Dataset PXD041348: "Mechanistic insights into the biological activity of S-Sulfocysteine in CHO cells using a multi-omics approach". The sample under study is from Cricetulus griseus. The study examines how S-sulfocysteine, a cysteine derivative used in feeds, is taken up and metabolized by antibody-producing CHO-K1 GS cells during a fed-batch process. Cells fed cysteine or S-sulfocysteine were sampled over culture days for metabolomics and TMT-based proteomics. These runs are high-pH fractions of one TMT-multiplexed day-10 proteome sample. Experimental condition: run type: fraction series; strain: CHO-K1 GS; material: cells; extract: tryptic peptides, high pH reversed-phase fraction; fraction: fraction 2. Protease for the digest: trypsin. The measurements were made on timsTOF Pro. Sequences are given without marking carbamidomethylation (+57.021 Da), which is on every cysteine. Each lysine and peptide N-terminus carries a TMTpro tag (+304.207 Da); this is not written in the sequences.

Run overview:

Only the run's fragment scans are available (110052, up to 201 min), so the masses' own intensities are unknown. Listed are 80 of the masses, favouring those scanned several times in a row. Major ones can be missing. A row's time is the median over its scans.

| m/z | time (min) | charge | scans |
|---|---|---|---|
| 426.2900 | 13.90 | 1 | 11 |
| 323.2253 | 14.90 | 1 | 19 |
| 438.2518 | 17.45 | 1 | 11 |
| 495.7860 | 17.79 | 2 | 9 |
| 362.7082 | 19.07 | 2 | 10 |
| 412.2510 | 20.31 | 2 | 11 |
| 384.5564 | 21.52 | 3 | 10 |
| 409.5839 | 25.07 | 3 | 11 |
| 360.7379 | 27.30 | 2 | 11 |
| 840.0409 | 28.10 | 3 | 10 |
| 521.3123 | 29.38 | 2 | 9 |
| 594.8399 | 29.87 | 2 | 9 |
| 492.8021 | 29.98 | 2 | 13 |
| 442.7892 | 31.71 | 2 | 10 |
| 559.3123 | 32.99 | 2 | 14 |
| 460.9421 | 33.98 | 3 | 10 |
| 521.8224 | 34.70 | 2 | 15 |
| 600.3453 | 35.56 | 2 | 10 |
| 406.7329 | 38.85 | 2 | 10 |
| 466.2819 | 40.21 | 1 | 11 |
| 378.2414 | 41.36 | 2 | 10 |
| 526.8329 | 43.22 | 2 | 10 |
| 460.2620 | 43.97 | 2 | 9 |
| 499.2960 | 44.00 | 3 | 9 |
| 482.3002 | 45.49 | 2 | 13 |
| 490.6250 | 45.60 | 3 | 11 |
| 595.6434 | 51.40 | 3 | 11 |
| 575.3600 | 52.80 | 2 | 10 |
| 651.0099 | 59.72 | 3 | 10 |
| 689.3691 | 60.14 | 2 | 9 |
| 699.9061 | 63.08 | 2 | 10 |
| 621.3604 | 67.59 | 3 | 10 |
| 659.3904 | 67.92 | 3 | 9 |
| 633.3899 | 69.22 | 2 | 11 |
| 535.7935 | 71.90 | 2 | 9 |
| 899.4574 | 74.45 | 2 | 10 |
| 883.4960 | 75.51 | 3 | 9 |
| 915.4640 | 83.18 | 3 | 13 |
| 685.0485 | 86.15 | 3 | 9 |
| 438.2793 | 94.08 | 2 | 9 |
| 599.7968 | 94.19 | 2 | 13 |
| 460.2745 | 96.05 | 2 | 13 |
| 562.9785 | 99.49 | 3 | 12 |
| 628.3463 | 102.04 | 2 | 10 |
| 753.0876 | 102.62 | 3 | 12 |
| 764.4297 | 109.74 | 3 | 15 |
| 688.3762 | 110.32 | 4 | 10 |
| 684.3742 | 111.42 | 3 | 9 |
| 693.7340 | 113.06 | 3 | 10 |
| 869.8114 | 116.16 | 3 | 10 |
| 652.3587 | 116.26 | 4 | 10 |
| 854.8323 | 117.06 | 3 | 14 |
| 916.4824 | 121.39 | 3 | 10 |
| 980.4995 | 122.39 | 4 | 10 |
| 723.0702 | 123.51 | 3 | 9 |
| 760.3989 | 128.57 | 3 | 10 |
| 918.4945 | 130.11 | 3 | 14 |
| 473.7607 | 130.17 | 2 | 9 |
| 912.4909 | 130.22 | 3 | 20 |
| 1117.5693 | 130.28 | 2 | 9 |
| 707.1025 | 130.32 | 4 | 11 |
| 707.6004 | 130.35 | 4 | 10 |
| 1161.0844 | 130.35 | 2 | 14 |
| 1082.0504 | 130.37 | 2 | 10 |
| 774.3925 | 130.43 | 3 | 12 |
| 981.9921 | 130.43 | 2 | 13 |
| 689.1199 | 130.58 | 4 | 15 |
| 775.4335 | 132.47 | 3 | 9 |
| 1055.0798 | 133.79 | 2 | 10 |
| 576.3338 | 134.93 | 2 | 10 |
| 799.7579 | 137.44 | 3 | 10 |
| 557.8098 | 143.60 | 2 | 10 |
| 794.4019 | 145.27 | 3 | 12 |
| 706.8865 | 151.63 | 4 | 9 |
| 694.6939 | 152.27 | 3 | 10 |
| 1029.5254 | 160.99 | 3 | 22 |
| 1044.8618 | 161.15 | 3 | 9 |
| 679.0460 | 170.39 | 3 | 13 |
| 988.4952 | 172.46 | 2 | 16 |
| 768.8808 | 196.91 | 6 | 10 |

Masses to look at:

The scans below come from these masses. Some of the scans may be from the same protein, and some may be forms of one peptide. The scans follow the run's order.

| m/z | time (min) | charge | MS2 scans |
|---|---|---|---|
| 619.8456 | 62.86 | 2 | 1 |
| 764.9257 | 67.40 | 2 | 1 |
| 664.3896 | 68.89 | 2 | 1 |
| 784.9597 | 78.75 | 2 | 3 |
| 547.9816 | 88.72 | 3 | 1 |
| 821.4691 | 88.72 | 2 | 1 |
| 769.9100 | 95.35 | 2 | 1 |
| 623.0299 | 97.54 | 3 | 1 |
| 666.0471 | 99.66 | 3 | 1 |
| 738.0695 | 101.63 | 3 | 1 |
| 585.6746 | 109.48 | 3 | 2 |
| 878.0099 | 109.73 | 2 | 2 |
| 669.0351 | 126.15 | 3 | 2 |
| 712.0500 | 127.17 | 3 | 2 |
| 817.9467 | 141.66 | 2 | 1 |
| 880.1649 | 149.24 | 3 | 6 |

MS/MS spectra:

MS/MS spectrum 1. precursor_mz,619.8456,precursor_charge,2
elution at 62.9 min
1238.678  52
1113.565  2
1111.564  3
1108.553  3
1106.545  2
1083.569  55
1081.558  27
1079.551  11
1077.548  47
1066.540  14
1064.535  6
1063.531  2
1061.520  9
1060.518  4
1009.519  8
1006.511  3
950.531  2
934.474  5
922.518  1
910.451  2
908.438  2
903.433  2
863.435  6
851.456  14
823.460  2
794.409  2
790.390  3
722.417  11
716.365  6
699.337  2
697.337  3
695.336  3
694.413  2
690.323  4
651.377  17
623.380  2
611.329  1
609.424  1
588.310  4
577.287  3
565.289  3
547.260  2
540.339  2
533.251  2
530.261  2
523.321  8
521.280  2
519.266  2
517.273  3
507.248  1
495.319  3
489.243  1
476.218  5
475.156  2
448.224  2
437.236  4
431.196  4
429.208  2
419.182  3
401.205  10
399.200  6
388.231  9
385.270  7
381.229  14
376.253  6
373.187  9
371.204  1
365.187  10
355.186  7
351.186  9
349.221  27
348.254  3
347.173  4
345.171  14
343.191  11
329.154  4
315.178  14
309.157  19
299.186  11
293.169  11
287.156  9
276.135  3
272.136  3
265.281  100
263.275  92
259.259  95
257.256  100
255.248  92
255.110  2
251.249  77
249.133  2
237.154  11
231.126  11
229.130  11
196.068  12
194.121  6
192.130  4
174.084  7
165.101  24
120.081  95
Top hit: AFQAEVNR
P(correct): 85%
Protein: Endoplasmin (Hsp90b1, G3HQM6)
Ions assigned:
m/z 388.231: y3
m/z 517.273: y4
m/z 588.310: y5
m/z 716.365: y6
m/z 863.435: y7
m/z 376.253: b1
m/z 523.321: b2
m/z 651.377: b3
m/z 722.417: b4
m/z 851.456: b5
m/z 950.531: b6
m/z 272.136: y2-NH3
m/z 371.204: y3-NH3
m/z 699.337: y6-NH3
m/z 348.254: a1
m/z 495.319: a2
m/z 623.380: a3
m/z 823.460: a5
m/z 611.329: precursor-NH3^2+
m/z 1238.678: precursor
m/z 120.081: imm(F)

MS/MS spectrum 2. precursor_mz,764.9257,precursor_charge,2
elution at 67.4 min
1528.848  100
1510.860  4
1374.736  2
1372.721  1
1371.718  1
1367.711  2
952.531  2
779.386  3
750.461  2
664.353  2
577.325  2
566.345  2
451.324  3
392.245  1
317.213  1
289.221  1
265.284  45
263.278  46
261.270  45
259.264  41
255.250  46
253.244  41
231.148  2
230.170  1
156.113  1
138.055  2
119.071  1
Top hit: SNASDALDK
P(correct): 85%
Protein: Endoplasmin (Hsp90b1, G3HQM6)
Ions assigned:
m/z 451.324: y1
m/z 566.345: y2
m/z 750.461: y4
m/z 952.531: y6
m/z 392.245: b1
m/z 577.325: b3
m/z 664.353: b4
m/z 779.386: b5
m/z 1528.848: precursor

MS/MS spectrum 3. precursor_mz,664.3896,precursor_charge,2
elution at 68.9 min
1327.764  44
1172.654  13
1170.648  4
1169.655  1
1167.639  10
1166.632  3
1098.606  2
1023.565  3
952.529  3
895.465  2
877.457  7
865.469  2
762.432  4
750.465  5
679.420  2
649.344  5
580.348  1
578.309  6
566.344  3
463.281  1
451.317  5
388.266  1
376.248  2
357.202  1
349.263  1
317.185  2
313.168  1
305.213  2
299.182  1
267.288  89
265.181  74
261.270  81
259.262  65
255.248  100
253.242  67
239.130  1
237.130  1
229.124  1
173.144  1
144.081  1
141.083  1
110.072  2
Compared with scan 2, the neutral mass is about 201.07 Da lighter. The peaks in common include that scan's y1, y2, y4 and y6. Moved by the same mass: that scan's b3 to 376.248 (b1 here), b4 to 463.281 (b2 here), b5 to 578.309 (b3 here).
Top hit: ASDALDK
P(correct): 85%
Protein: Endoplasmin (Hsp90b1, G3HQM6)
Ions assigned:
m/z 451.317: y1
m/z 566.344: y2
m/z 679.420: y3
m/z 750.465: y4
m/z 952.529: y6
m/z 376.248: b1
m/z 463.281: b2
m/z 578.309: b3
m/z 649.344: b4
m/z 762.432: b5
m/z 877.457: b6
m/z 1327.764: precursor
m/z 305.213: intact tag

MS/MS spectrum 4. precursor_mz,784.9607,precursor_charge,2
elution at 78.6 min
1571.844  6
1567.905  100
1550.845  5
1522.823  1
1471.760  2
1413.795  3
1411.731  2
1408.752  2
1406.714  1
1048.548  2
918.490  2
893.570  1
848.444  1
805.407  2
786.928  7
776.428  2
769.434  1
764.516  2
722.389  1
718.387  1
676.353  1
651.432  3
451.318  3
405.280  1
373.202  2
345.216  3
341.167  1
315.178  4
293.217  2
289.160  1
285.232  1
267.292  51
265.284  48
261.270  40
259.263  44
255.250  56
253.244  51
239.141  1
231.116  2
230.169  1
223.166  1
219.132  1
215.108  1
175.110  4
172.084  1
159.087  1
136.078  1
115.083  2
Top hit: AGNEELTVK
P(correct): 35%
Protein: Endoplasmin (Hsp90b1, G3HQM6), if the peptide is right
Ions assigned:
m/z 451.318: y1
m/z 651.432: y3
m/z 764.516: y4
m/z 893.570: y5
m/z 676.353: b4
m/z 805.407: b5
m/z 918.490: b6
m/z 405.280: a2

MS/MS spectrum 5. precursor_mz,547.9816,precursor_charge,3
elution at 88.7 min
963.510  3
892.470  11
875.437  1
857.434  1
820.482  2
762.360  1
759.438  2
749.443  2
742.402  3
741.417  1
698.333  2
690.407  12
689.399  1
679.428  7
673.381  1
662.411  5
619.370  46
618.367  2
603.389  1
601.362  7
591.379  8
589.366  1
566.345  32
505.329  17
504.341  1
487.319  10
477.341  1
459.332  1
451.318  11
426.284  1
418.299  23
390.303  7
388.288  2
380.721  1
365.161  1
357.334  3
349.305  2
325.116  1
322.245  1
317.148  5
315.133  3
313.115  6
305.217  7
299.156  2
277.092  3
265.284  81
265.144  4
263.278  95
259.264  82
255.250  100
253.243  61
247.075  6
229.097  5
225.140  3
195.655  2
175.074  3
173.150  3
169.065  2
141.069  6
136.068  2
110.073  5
Against scan 2, the neutral mass is about 113.09 Da heavier. Shared peaks include that scan's y1 and y2. Shifted by that mass: that scan's b1 to 505.329 (b2 here), b3 to 690.407 (b4 here), b5 to 892.470 (b6 here).
Top hit: ISNASDALDK
P(correct): 99%
Protein: Endoplasmin (Hsp90b1, G3HQM6)
Ions assigned:
m/z 451.318: y1
m/z 566.345: y2
m/z 679.428: y3
m/z 418.299: b1
m/z 505.329: b2
m/z 619.370: b3
m/z 690.407: b4
m/z 892.470: b6
m/z 963.510: b7
m/z 487.319: b2-H2O
m/z 601.362: b3-H2O
m/z 673.381: b4-NH3
m/z 759.438: b5-H2O
m/z 875.437: b6-NH3
m/z 390.303: a1
m/z 591.379: a3
m/z 662.411: a4

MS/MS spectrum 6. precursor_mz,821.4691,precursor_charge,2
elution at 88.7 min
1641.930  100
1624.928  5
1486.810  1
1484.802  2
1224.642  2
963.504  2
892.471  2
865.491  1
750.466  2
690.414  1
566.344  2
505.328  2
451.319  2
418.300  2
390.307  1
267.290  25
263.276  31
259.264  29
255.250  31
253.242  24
The same neutral mass as scan 5, in a different charge state and at about the same time. Recurring here: scan 5's b1, b2, b4, b6, b7, y1 and y2.
Top hit: ISNASDALDK
P(correct): 90%
Protein: Endoplasmin (Hsp90b1, G3HQM6)
Ions assigned:
m/z 451.319: y1
m/z 566.344: y2
m/z 750.466: y4
m/z 865.491: y5
m/z 1224.642: y9
m/z 418.300: b1
m/z 505.328: b2
m/z 690.414: b4
m/z 892.471: b6
m/z 963.504: b7
m/z 390.307: a1
m/z 1641.930: precursor

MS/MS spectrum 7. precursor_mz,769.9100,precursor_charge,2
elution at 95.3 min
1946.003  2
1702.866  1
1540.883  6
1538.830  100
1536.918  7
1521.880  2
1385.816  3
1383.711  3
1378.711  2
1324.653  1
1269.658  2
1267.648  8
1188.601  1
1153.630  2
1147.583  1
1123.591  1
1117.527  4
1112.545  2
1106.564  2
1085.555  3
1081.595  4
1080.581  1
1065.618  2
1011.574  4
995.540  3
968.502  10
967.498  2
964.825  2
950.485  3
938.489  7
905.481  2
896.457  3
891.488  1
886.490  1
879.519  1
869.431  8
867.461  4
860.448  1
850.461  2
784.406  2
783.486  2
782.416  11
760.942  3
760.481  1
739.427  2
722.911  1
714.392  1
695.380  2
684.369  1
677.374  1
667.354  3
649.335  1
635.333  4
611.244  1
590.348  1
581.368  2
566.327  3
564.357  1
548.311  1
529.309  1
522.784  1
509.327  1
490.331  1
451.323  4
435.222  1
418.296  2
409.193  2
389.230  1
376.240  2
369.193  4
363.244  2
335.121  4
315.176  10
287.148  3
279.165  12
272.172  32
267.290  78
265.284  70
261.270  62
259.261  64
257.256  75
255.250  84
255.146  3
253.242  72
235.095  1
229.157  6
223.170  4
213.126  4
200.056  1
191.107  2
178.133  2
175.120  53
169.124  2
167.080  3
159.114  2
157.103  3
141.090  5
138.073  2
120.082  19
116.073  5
Top hit: SNEFSVIADPR
P(correct): 99%
Protein: Endoplasmin (Hsp90b1, G3HQM6)
Ions assigned:
m/z 175.120: y1
m/z 272.172: y2
m/z 1147.583: y10
m/z 635.333: b3
m/z 782.416: b4
m/z 869.431: b5
m/z 968.502: b6
m/z 1081.595: b7
m/z 1267.648: b9
m/z 255.146: y2-NH3
m/z 369.193: y3-H2O
m/z 886.490: y8-H2O
m/z 950.485: b6-H2O
m/z 120.082: imm(F)

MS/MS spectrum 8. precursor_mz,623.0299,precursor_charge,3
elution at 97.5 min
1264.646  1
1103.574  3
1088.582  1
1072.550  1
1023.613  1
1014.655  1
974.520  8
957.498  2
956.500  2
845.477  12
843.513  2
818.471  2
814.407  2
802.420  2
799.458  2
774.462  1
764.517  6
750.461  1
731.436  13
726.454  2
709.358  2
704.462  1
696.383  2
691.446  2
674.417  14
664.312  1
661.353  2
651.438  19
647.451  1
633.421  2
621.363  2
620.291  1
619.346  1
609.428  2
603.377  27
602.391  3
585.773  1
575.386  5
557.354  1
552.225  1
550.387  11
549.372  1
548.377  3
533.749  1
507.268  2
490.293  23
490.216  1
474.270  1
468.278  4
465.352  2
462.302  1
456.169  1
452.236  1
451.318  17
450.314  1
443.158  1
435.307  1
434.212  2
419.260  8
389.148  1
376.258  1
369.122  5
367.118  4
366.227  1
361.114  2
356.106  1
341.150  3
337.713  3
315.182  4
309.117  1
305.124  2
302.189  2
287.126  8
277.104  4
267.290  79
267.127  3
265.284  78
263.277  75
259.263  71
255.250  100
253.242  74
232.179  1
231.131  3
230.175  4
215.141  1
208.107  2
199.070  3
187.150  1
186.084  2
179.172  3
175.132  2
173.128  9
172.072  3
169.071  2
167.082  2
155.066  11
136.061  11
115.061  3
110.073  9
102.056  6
Top hit: NALAGNEELTVK
P(correct): 99%
Protein: Endoplasmin (Hsp90b1, G3HQM6)
Ions assigned:
m/z 451.318: y1
m/z 550.387: y2
m/z 651.438: y3
m/z 764.517: y4
m/z 419.260: b1
m/z 490.293: b2
m/z 603.377: b3
m/z 674.417: b4
m/z 731.436: b5
m/z 845.477: b6
m/z 974.520: b7
m/z 633.421: y3-H2O
m/z 957.498: b7-NH3
m/z 462.302: a2
m/z 575.386: a3
m/z 102.056: imm(E)

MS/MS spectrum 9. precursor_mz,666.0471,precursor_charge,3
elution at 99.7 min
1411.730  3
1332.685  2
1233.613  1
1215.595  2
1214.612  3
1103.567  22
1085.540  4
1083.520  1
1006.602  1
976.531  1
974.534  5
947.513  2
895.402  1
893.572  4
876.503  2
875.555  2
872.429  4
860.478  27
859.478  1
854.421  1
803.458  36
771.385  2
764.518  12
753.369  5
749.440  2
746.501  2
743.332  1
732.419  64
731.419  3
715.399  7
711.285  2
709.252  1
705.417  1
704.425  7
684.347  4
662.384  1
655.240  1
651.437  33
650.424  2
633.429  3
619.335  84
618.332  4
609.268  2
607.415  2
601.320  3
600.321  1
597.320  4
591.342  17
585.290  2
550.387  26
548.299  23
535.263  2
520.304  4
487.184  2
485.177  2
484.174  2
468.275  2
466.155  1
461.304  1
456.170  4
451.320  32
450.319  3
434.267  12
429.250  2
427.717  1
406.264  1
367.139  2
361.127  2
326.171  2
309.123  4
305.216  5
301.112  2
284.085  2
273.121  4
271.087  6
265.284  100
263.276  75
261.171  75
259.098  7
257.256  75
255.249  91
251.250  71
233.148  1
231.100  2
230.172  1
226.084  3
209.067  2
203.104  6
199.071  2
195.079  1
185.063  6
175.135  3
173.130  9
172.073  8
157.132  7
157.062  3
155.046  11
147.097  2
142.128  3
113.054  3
Against scan 8, the neutral mass is about 129.05 Da heavier. The peaks in common include scan 8's y1, y2, y3 and y4. Shifted by that mass: that scan's b1 to 548.299 (b2 here), b2 to 619.335 (b3 here), b3 to 732.419 (b4 here), b4 to 803.458 (b5 here), b5 to 860.478 (b6 here).
Top hit: ENALAGNEELTVK
P(correct): 99%
Protein: Endoplasmin (Hsp90b1, G3HQM6)
Ions assigned:
m/z 451.320: y1
m/z 550.387: y2
m/z 651.437: y3
m/z 764.518: y4
m/z 893.572: y5
m/z 548.299: b2
m/z 619.335: b3
m/z 732.419: b4
m/z 803.458: b5
m/z 860.478: b6
m/z 1103.567: b8
m/z 633.429: y3-H2O
m/z 746.501: y4-H2O
m/z 875.555: y5-H2O
m/z 601.320: b3-H2O
m/z 715.399: b4-NH3
m/z 406.264: a1
m/z 520.304: a2
m/z 591.342: a3
m/z 704.425: a4
m/z 301.112: int(GNE)
m/z 305.216: intact tag

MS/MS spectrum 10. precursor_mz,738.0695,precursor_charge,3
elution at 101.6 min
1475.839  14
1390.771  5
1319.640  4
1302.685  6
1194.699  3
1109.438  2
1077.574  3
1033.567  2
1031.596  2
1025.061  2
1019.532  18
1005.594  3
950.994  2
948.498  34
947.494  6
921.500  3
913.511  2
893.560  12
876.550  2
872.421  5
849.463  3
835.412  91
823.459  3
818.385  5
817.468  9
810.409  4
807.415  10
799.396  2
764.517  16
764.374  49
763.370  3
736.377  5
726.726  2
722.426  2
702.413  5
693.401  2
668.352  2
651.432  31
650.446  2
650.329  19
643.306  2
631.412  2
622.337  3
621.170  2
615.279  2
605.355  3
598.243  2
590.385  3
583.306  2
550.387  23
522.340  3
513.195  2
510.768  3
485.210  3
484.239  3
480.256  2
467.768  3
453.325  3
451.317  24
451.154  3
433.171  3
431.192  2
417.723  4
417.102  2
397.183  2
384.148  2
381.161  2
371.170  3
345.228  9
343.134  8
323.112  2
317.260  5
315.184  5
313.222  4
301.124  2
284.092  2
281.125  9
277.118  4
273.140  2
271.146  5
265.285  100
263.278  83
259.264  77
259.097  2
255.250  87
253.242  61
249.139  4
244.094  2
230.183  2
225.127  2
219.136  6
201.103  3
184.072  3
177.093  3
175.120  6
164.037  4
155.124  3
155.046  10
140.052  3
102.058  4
Against scan 9, this peptide measures about 216.07 Da heavier. Recurring here: scan 9's y1, y2, y3, y4 and y5. Shifted by that mass: scan 9's b2 to 764.374 (b4 here), b3 to 835.412 (b5 here), b4 to 948.498 (b6 here), b5 to 1019.532 (b7 here), b8 to 1319.640 (b10 here).
Top hit: TDENALAGNEELTVK
P(correct): 99%
Protein: Endoplasmin (Hsp90b1, G3HQM6)
Ions assigned:
m/z 451.317: y1
m/z 550.387: y2
m/z 651.432: y3
m/z 764.517: y4
m/z 893.560: y5
m/z 650.329: b3
m/z 764.374: b4
m/z 835.412: b5
m/z 948.498: b6
m/z 1019.532: b7
m/z 1319.640: b10
m/z 818.385: b5-NH3
m/z 622.337: a3
m/z 736.377: a4
m/z 807.415: a5

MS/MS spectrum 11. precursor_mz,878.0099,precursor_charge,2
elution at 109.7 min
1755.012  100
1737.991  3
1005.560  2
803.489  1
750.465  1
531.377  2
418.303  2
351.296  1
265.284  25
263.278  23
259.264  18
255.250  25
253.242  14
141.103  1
Compared with scan 6, this peptide measures about 113.08 Da heavier. Shared peaks include scan 6's b1 and y4. Shifted by that mass: that scan's b4 to 803.489 (b5 here), b6 to 1005.560 (b7 here).
Top hit: LISNASDALDK
P(correct): 90%
Protein: Endoplasmin (Hsp90b1, G3HQM6)
Ions assigned:
m/z 750.465: y4
m/z 418.303: b1
m/z 531.377: b2
m/z 803.489: b5
m/z 1005.560: b7
m/z 1755.012: precursor

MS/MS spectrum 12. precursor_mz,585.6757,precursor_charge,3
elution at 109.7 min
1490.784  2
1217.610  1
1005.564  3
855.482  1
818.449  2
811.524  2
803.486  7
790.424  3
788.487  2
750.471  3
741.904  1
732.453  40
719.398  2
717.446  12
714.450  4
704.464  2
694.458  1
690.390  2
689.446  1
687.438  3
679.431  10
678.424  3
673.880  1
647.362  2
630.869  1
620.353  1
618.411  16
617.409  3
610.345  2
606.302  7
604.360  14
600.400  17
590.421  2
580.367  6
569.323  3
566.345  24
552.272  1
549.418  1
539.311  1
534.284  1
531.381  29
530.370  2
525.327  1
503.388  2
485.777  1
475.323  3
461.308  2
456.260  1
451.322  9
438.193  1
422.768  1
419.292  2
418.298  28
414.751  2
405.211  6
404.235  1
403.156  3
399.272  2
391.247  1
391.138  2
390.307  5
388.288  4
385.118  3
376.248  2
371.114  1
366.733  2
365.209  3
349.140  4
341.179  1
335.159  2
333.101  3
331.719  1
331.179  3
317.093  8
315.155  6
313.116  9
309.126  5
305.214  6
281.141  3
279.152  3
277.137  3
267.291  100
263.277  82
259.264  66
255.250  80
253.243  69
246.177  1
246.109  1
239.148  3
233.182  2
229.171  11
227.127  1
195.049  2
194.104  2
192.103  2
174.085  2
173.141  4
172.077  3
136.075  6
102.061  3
Same neutral mass as scan 11, at another charge and at about the same time. Recurring here: scan 11's b1, b2, b5, b7 and y4.
Top hit: LISNASDALDK
P(correct): 99%
Protein: Endoplasmin (Hsp90b1, G3HQM6)
Ions assigned:
m/z 451.322: y1
m/z 566.345: y2
m/z 679.431: y3
m/z 750.471: y4
m/z 418.298: b1
m/z 531.381: b2
m/z 618.411: b3
m/z 732.453: b4
m/z 803.486: b5
m/z 1005.564: b7
m/z 366.733: y4-H2O^2+
m/z 600.400: b3-H2O
m/z 714.450: b4-H2O
m/z 390.307: a1
m/z 503.388: a2
m/z 590.421: a3
m/z 704.464: a4
m/z 305.214: intact tag

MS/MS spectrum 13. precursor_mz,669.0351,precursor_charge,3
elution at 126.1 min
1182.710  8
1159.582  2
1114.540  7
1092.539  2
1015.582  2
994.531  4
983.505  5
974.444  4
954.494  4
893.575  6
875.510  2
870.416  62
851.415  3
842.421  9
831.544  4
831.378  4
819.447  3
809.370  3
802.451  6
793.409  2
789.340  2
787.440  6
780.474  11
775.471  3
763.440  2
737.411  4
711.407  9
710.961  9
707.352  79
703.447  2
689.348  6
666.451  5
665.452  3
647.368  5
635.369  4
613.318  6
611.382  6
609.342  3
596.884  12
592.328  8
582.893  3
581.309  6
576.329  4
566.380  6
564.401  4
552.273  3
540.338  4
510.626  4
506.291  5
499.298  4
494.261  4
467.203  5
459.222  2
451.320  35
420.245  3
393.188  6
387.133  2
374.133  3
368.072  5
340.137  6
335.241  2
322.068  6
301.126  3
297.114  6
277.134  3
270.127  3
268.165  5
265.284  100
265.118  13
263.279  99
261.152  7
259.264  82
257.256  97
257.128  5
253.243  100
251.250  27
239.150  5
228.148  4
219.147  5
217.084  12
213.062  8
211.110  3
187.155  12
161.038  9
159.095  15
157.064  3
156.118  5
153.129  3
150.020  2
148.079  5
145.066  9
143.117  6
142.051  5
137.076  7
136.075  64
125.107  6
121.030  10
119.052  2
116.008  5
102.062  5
Top hit: EASDYLELDTIK
P(correct): 99%
Protein: Endoplasmin (Hsp90b1, G3HQM6)
Ions assigned:
m/z 451.320: y1
m/z 564.401: y2
m/z 665.452: y3
m/z 780.474: y4
m/z 893.575: y5
m/z 592.328: b3
m/z 707.352: b4
m/z 870.416: b5
m/z 983.505: b6
m/z 763.440: y4-NH3
m/z 689.348: b4-H2O
m/z 842.421: a5
m/z 136.075: imm(Y)

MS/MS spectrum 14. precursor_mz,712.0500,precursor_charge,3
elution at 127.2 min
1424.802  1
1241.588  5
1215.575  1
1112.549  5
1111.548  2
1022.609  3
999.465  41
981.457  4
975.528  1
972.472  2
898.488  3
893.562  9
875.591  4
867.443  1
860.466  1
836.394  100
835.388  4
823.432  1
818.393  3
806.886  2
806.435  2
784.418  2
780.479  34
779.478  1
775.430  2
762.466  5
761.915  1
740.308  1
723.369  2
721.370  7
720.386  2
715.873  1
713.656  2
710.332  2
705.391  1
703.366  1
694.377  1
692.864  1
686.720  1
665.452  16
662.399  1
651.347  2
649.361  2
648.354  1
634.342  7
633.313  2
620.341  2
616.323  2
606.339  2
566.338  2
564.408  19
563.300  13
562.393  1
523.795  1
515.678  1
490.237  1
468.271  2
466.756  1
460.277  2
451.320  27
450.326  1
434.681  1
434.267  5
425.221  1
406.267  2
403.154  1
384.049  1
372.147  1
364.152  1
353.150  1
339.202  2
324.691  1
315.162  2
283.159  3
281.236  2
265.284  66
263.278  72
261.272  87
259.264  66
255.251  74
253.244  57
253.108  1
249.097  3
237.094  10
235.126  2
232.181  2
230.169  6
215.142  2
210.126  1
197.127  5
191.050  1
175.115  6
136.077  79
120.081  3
Compared with scan 13, this peptide measures about 129.04 Da heavier. Recurring here: that scan's y1, y2, y3, y4 and y5. Moved by the same mass: that scan's b3 to 721.370 (b4 here), b4 to 836.394 (b5 here), b5 to 999.465 (b6 here), b6 to 1112.549 (b7 here).
Top hit: EEASDYLELDTIK
P(correct): 99%
Protein: Endoplasmin (Hsp90b1, G3HQM6)
Ions assigned:
m/z 451.320: y1
m/z 564.408: y2
m/z 665.452: y3
m/z 780.479: y4
m/z 893.562: y5
m/z 1022.609: y6
m/z 563.300: b2
m/z 634.342: b3
m/z 721.370: b4
m/z 836.394: b5
m/z 999.465: b6
m/z 1112.549: b7
m/z 1241.588: b8
m/z 762.466: y4-H2O
m/z 616.323: b3-H2O
m/z 703.366: b4-H2O
m/z 818.393: b5-H2O
m/z 981.457: b6-H2O
m/z 406.267: a1
m/z 606.339: a3
m/z 136.077: imm(Y)

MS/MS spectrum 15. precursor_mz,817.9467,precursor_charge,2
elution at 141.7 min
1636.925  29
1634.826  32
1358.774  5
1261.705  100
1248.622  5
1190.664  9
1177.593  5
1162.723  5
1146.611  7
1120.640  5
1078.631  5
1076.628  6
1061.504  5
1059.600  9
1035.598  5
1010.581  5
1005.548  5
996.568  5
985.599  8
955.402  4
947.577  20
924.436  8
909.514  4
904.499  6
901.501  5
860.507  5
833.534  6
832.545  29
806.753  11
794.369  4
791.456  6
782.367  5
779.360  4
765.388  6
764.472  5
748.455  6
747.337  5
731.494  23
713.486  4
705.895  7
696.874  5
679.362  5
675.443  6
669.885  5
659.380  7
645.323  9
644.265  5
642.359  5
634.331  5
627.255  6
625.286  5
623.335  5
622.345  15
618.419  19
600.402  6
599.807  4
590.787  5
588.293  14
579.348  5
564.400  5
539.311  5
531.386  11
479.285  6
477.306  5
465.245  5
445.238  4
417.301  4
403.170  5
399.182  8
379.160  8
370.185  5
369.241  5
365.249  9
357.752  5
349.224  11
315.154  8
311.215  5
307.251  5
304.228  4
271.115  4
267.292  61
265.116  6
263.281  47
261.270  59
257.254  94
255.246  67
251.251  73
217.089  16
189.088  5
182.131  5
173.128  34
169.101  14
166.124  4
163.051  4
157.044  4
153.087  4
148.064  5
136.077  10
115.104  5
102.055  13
Top hit: LISLTDENALAGN
P(correct): 99%
Protein: Endoplasmin (Hsp90b1, G3HQM6)
Ions assigned:
m/z 445.238: y5
m/z 531.386: b2
m/z 618.419: b3
m/z 731.494: b4
m/z 832.545: b5
m/z 947.577: b6
m/z 1076.628: b7
m/z 1190.664: b8
m/z 1261.705: b9
m/z 600.402: b3-H2O
m/z 713.486: b4-H2O
m/z 102.055: imm(E)

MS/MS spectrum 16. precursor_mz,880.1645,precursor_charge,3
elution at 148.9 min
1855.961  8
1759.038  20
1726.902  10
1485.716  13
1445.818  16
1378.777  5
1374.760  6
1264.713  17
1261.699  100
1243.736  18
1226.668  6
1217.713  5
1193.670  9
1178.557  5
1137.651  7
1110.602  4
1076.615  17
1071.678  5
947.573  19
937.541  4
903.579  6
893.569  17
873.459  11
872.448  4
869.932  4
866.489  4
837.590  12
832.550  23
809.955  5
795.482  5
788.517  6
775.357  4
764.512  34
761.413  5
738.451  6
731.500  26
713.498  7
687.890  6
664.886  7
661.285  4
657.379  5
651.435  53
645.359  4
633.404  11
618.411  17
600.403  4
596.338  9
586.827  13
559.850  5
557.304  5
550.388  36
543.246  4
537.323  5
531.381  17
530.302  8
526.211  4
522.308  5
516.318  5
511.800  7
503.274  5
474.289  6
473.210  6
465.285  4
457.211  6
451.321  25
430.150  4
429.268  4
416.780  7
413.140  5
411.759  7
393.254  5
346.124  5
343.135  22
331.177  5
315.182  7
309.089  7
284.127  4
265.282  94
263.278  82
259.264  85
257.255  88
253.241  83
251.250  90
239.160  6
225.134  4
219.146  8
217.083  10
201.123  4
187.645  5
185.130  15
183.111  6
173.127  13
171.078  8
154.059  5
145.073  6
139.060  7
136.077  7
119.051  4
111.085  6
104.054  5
Against scan 10, the neutral mass is about 426.29 Da heavier. Recurring here: that scan's y1, y2, y3, y4 and y5. Moved by the same mass: scan 10's b3 to 1076.615 (b7 here), b5 to 1261.699 (b9 here), b6 to 1374.760 (b10 here), b7 to 1445.818 (b11 here).
Top hit: LISLTDENALAGNEELTVK
P(correct): 99%
Protein: Endoplasmin (Hsp90b1, G3HQM6)
Ions assigned:
m/z 451.321: y1
m/z 550.388: y2
m/z 651.435: y3
m/z 764.512: y4
m/z 893.569: y5
m/z 511.800: y6^2+
m/z 1193.670: y8
m/z 1264.713: y9
m/z 531.381: b2
m/z 618.411: b3
m/z 731.500: b4
m/z 832.550: b5
m/z 947.573: b6
m/z 1076.615: b7
m/z 1261.699: b9
m/z 1374.760: b10
m/z 1445.818: b11
m/z 600.403: b3-H2O
m/z 713.498: b4-H2O
m/z 346.124: int(TDE)

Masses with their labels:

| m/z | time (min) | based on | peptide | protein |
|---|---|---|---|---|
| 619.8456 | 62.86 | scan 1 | AFQAEVNR | Hsp90b1 |
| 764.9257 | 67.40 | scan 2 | SNASDALDK | Hsp90b1 |
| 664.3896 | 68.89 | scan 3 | ASDALDK | Hsp90b1 |
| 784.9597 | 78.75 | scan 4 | AGNEELTVK (only a guess) | Hsp90b1, if the peptide is right |
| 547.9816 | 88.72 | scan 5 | ISNASDALDK | Hsp90b1 |
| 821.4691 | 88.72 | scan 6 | ISNASDALDK | Hsp90b1 |
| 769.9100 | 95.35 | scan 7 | SNEFSVIADPR | Hsp90b1 |
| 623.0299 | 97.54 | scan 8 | NALAGNEELTVK | Hsp90b1 |
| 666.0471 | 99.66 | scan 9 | ENALAGNEELTVK | Hsp90b1 |
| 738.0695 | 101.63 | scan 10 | TDENALAGNEELTVK | Hsp90b1 |
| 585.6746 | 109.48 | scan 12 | LISNASDALDK | Hsp90b1 |
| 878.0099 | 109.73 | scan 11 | LISNASDALDK | Hsp90b1 |
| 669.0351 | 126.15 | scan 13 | EASDYLELDTIK | Hsp90b1 |
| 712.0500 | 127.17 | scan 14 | EEASDYLELDTIK | Hsp90b1 |
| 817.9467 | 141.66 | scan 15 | LISLTDENALAGN | Hsp90b1 |
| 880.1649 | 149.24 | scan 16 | LISLTDENALAGNEELTVK | Hsp90b1 |

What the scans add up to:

- Scans 1, 2, 3, 5, 6, 7, 8, 9, 10, 11, 12, 13, 14, 15 and 16: 13 peptides of Endoplasmin (Hsp90b1, G3HQM6). These scans cover residues 77-84, 104-114, 117-135, 227-237 and 253-265 of its 803 residues. Scan 4 may belong here too.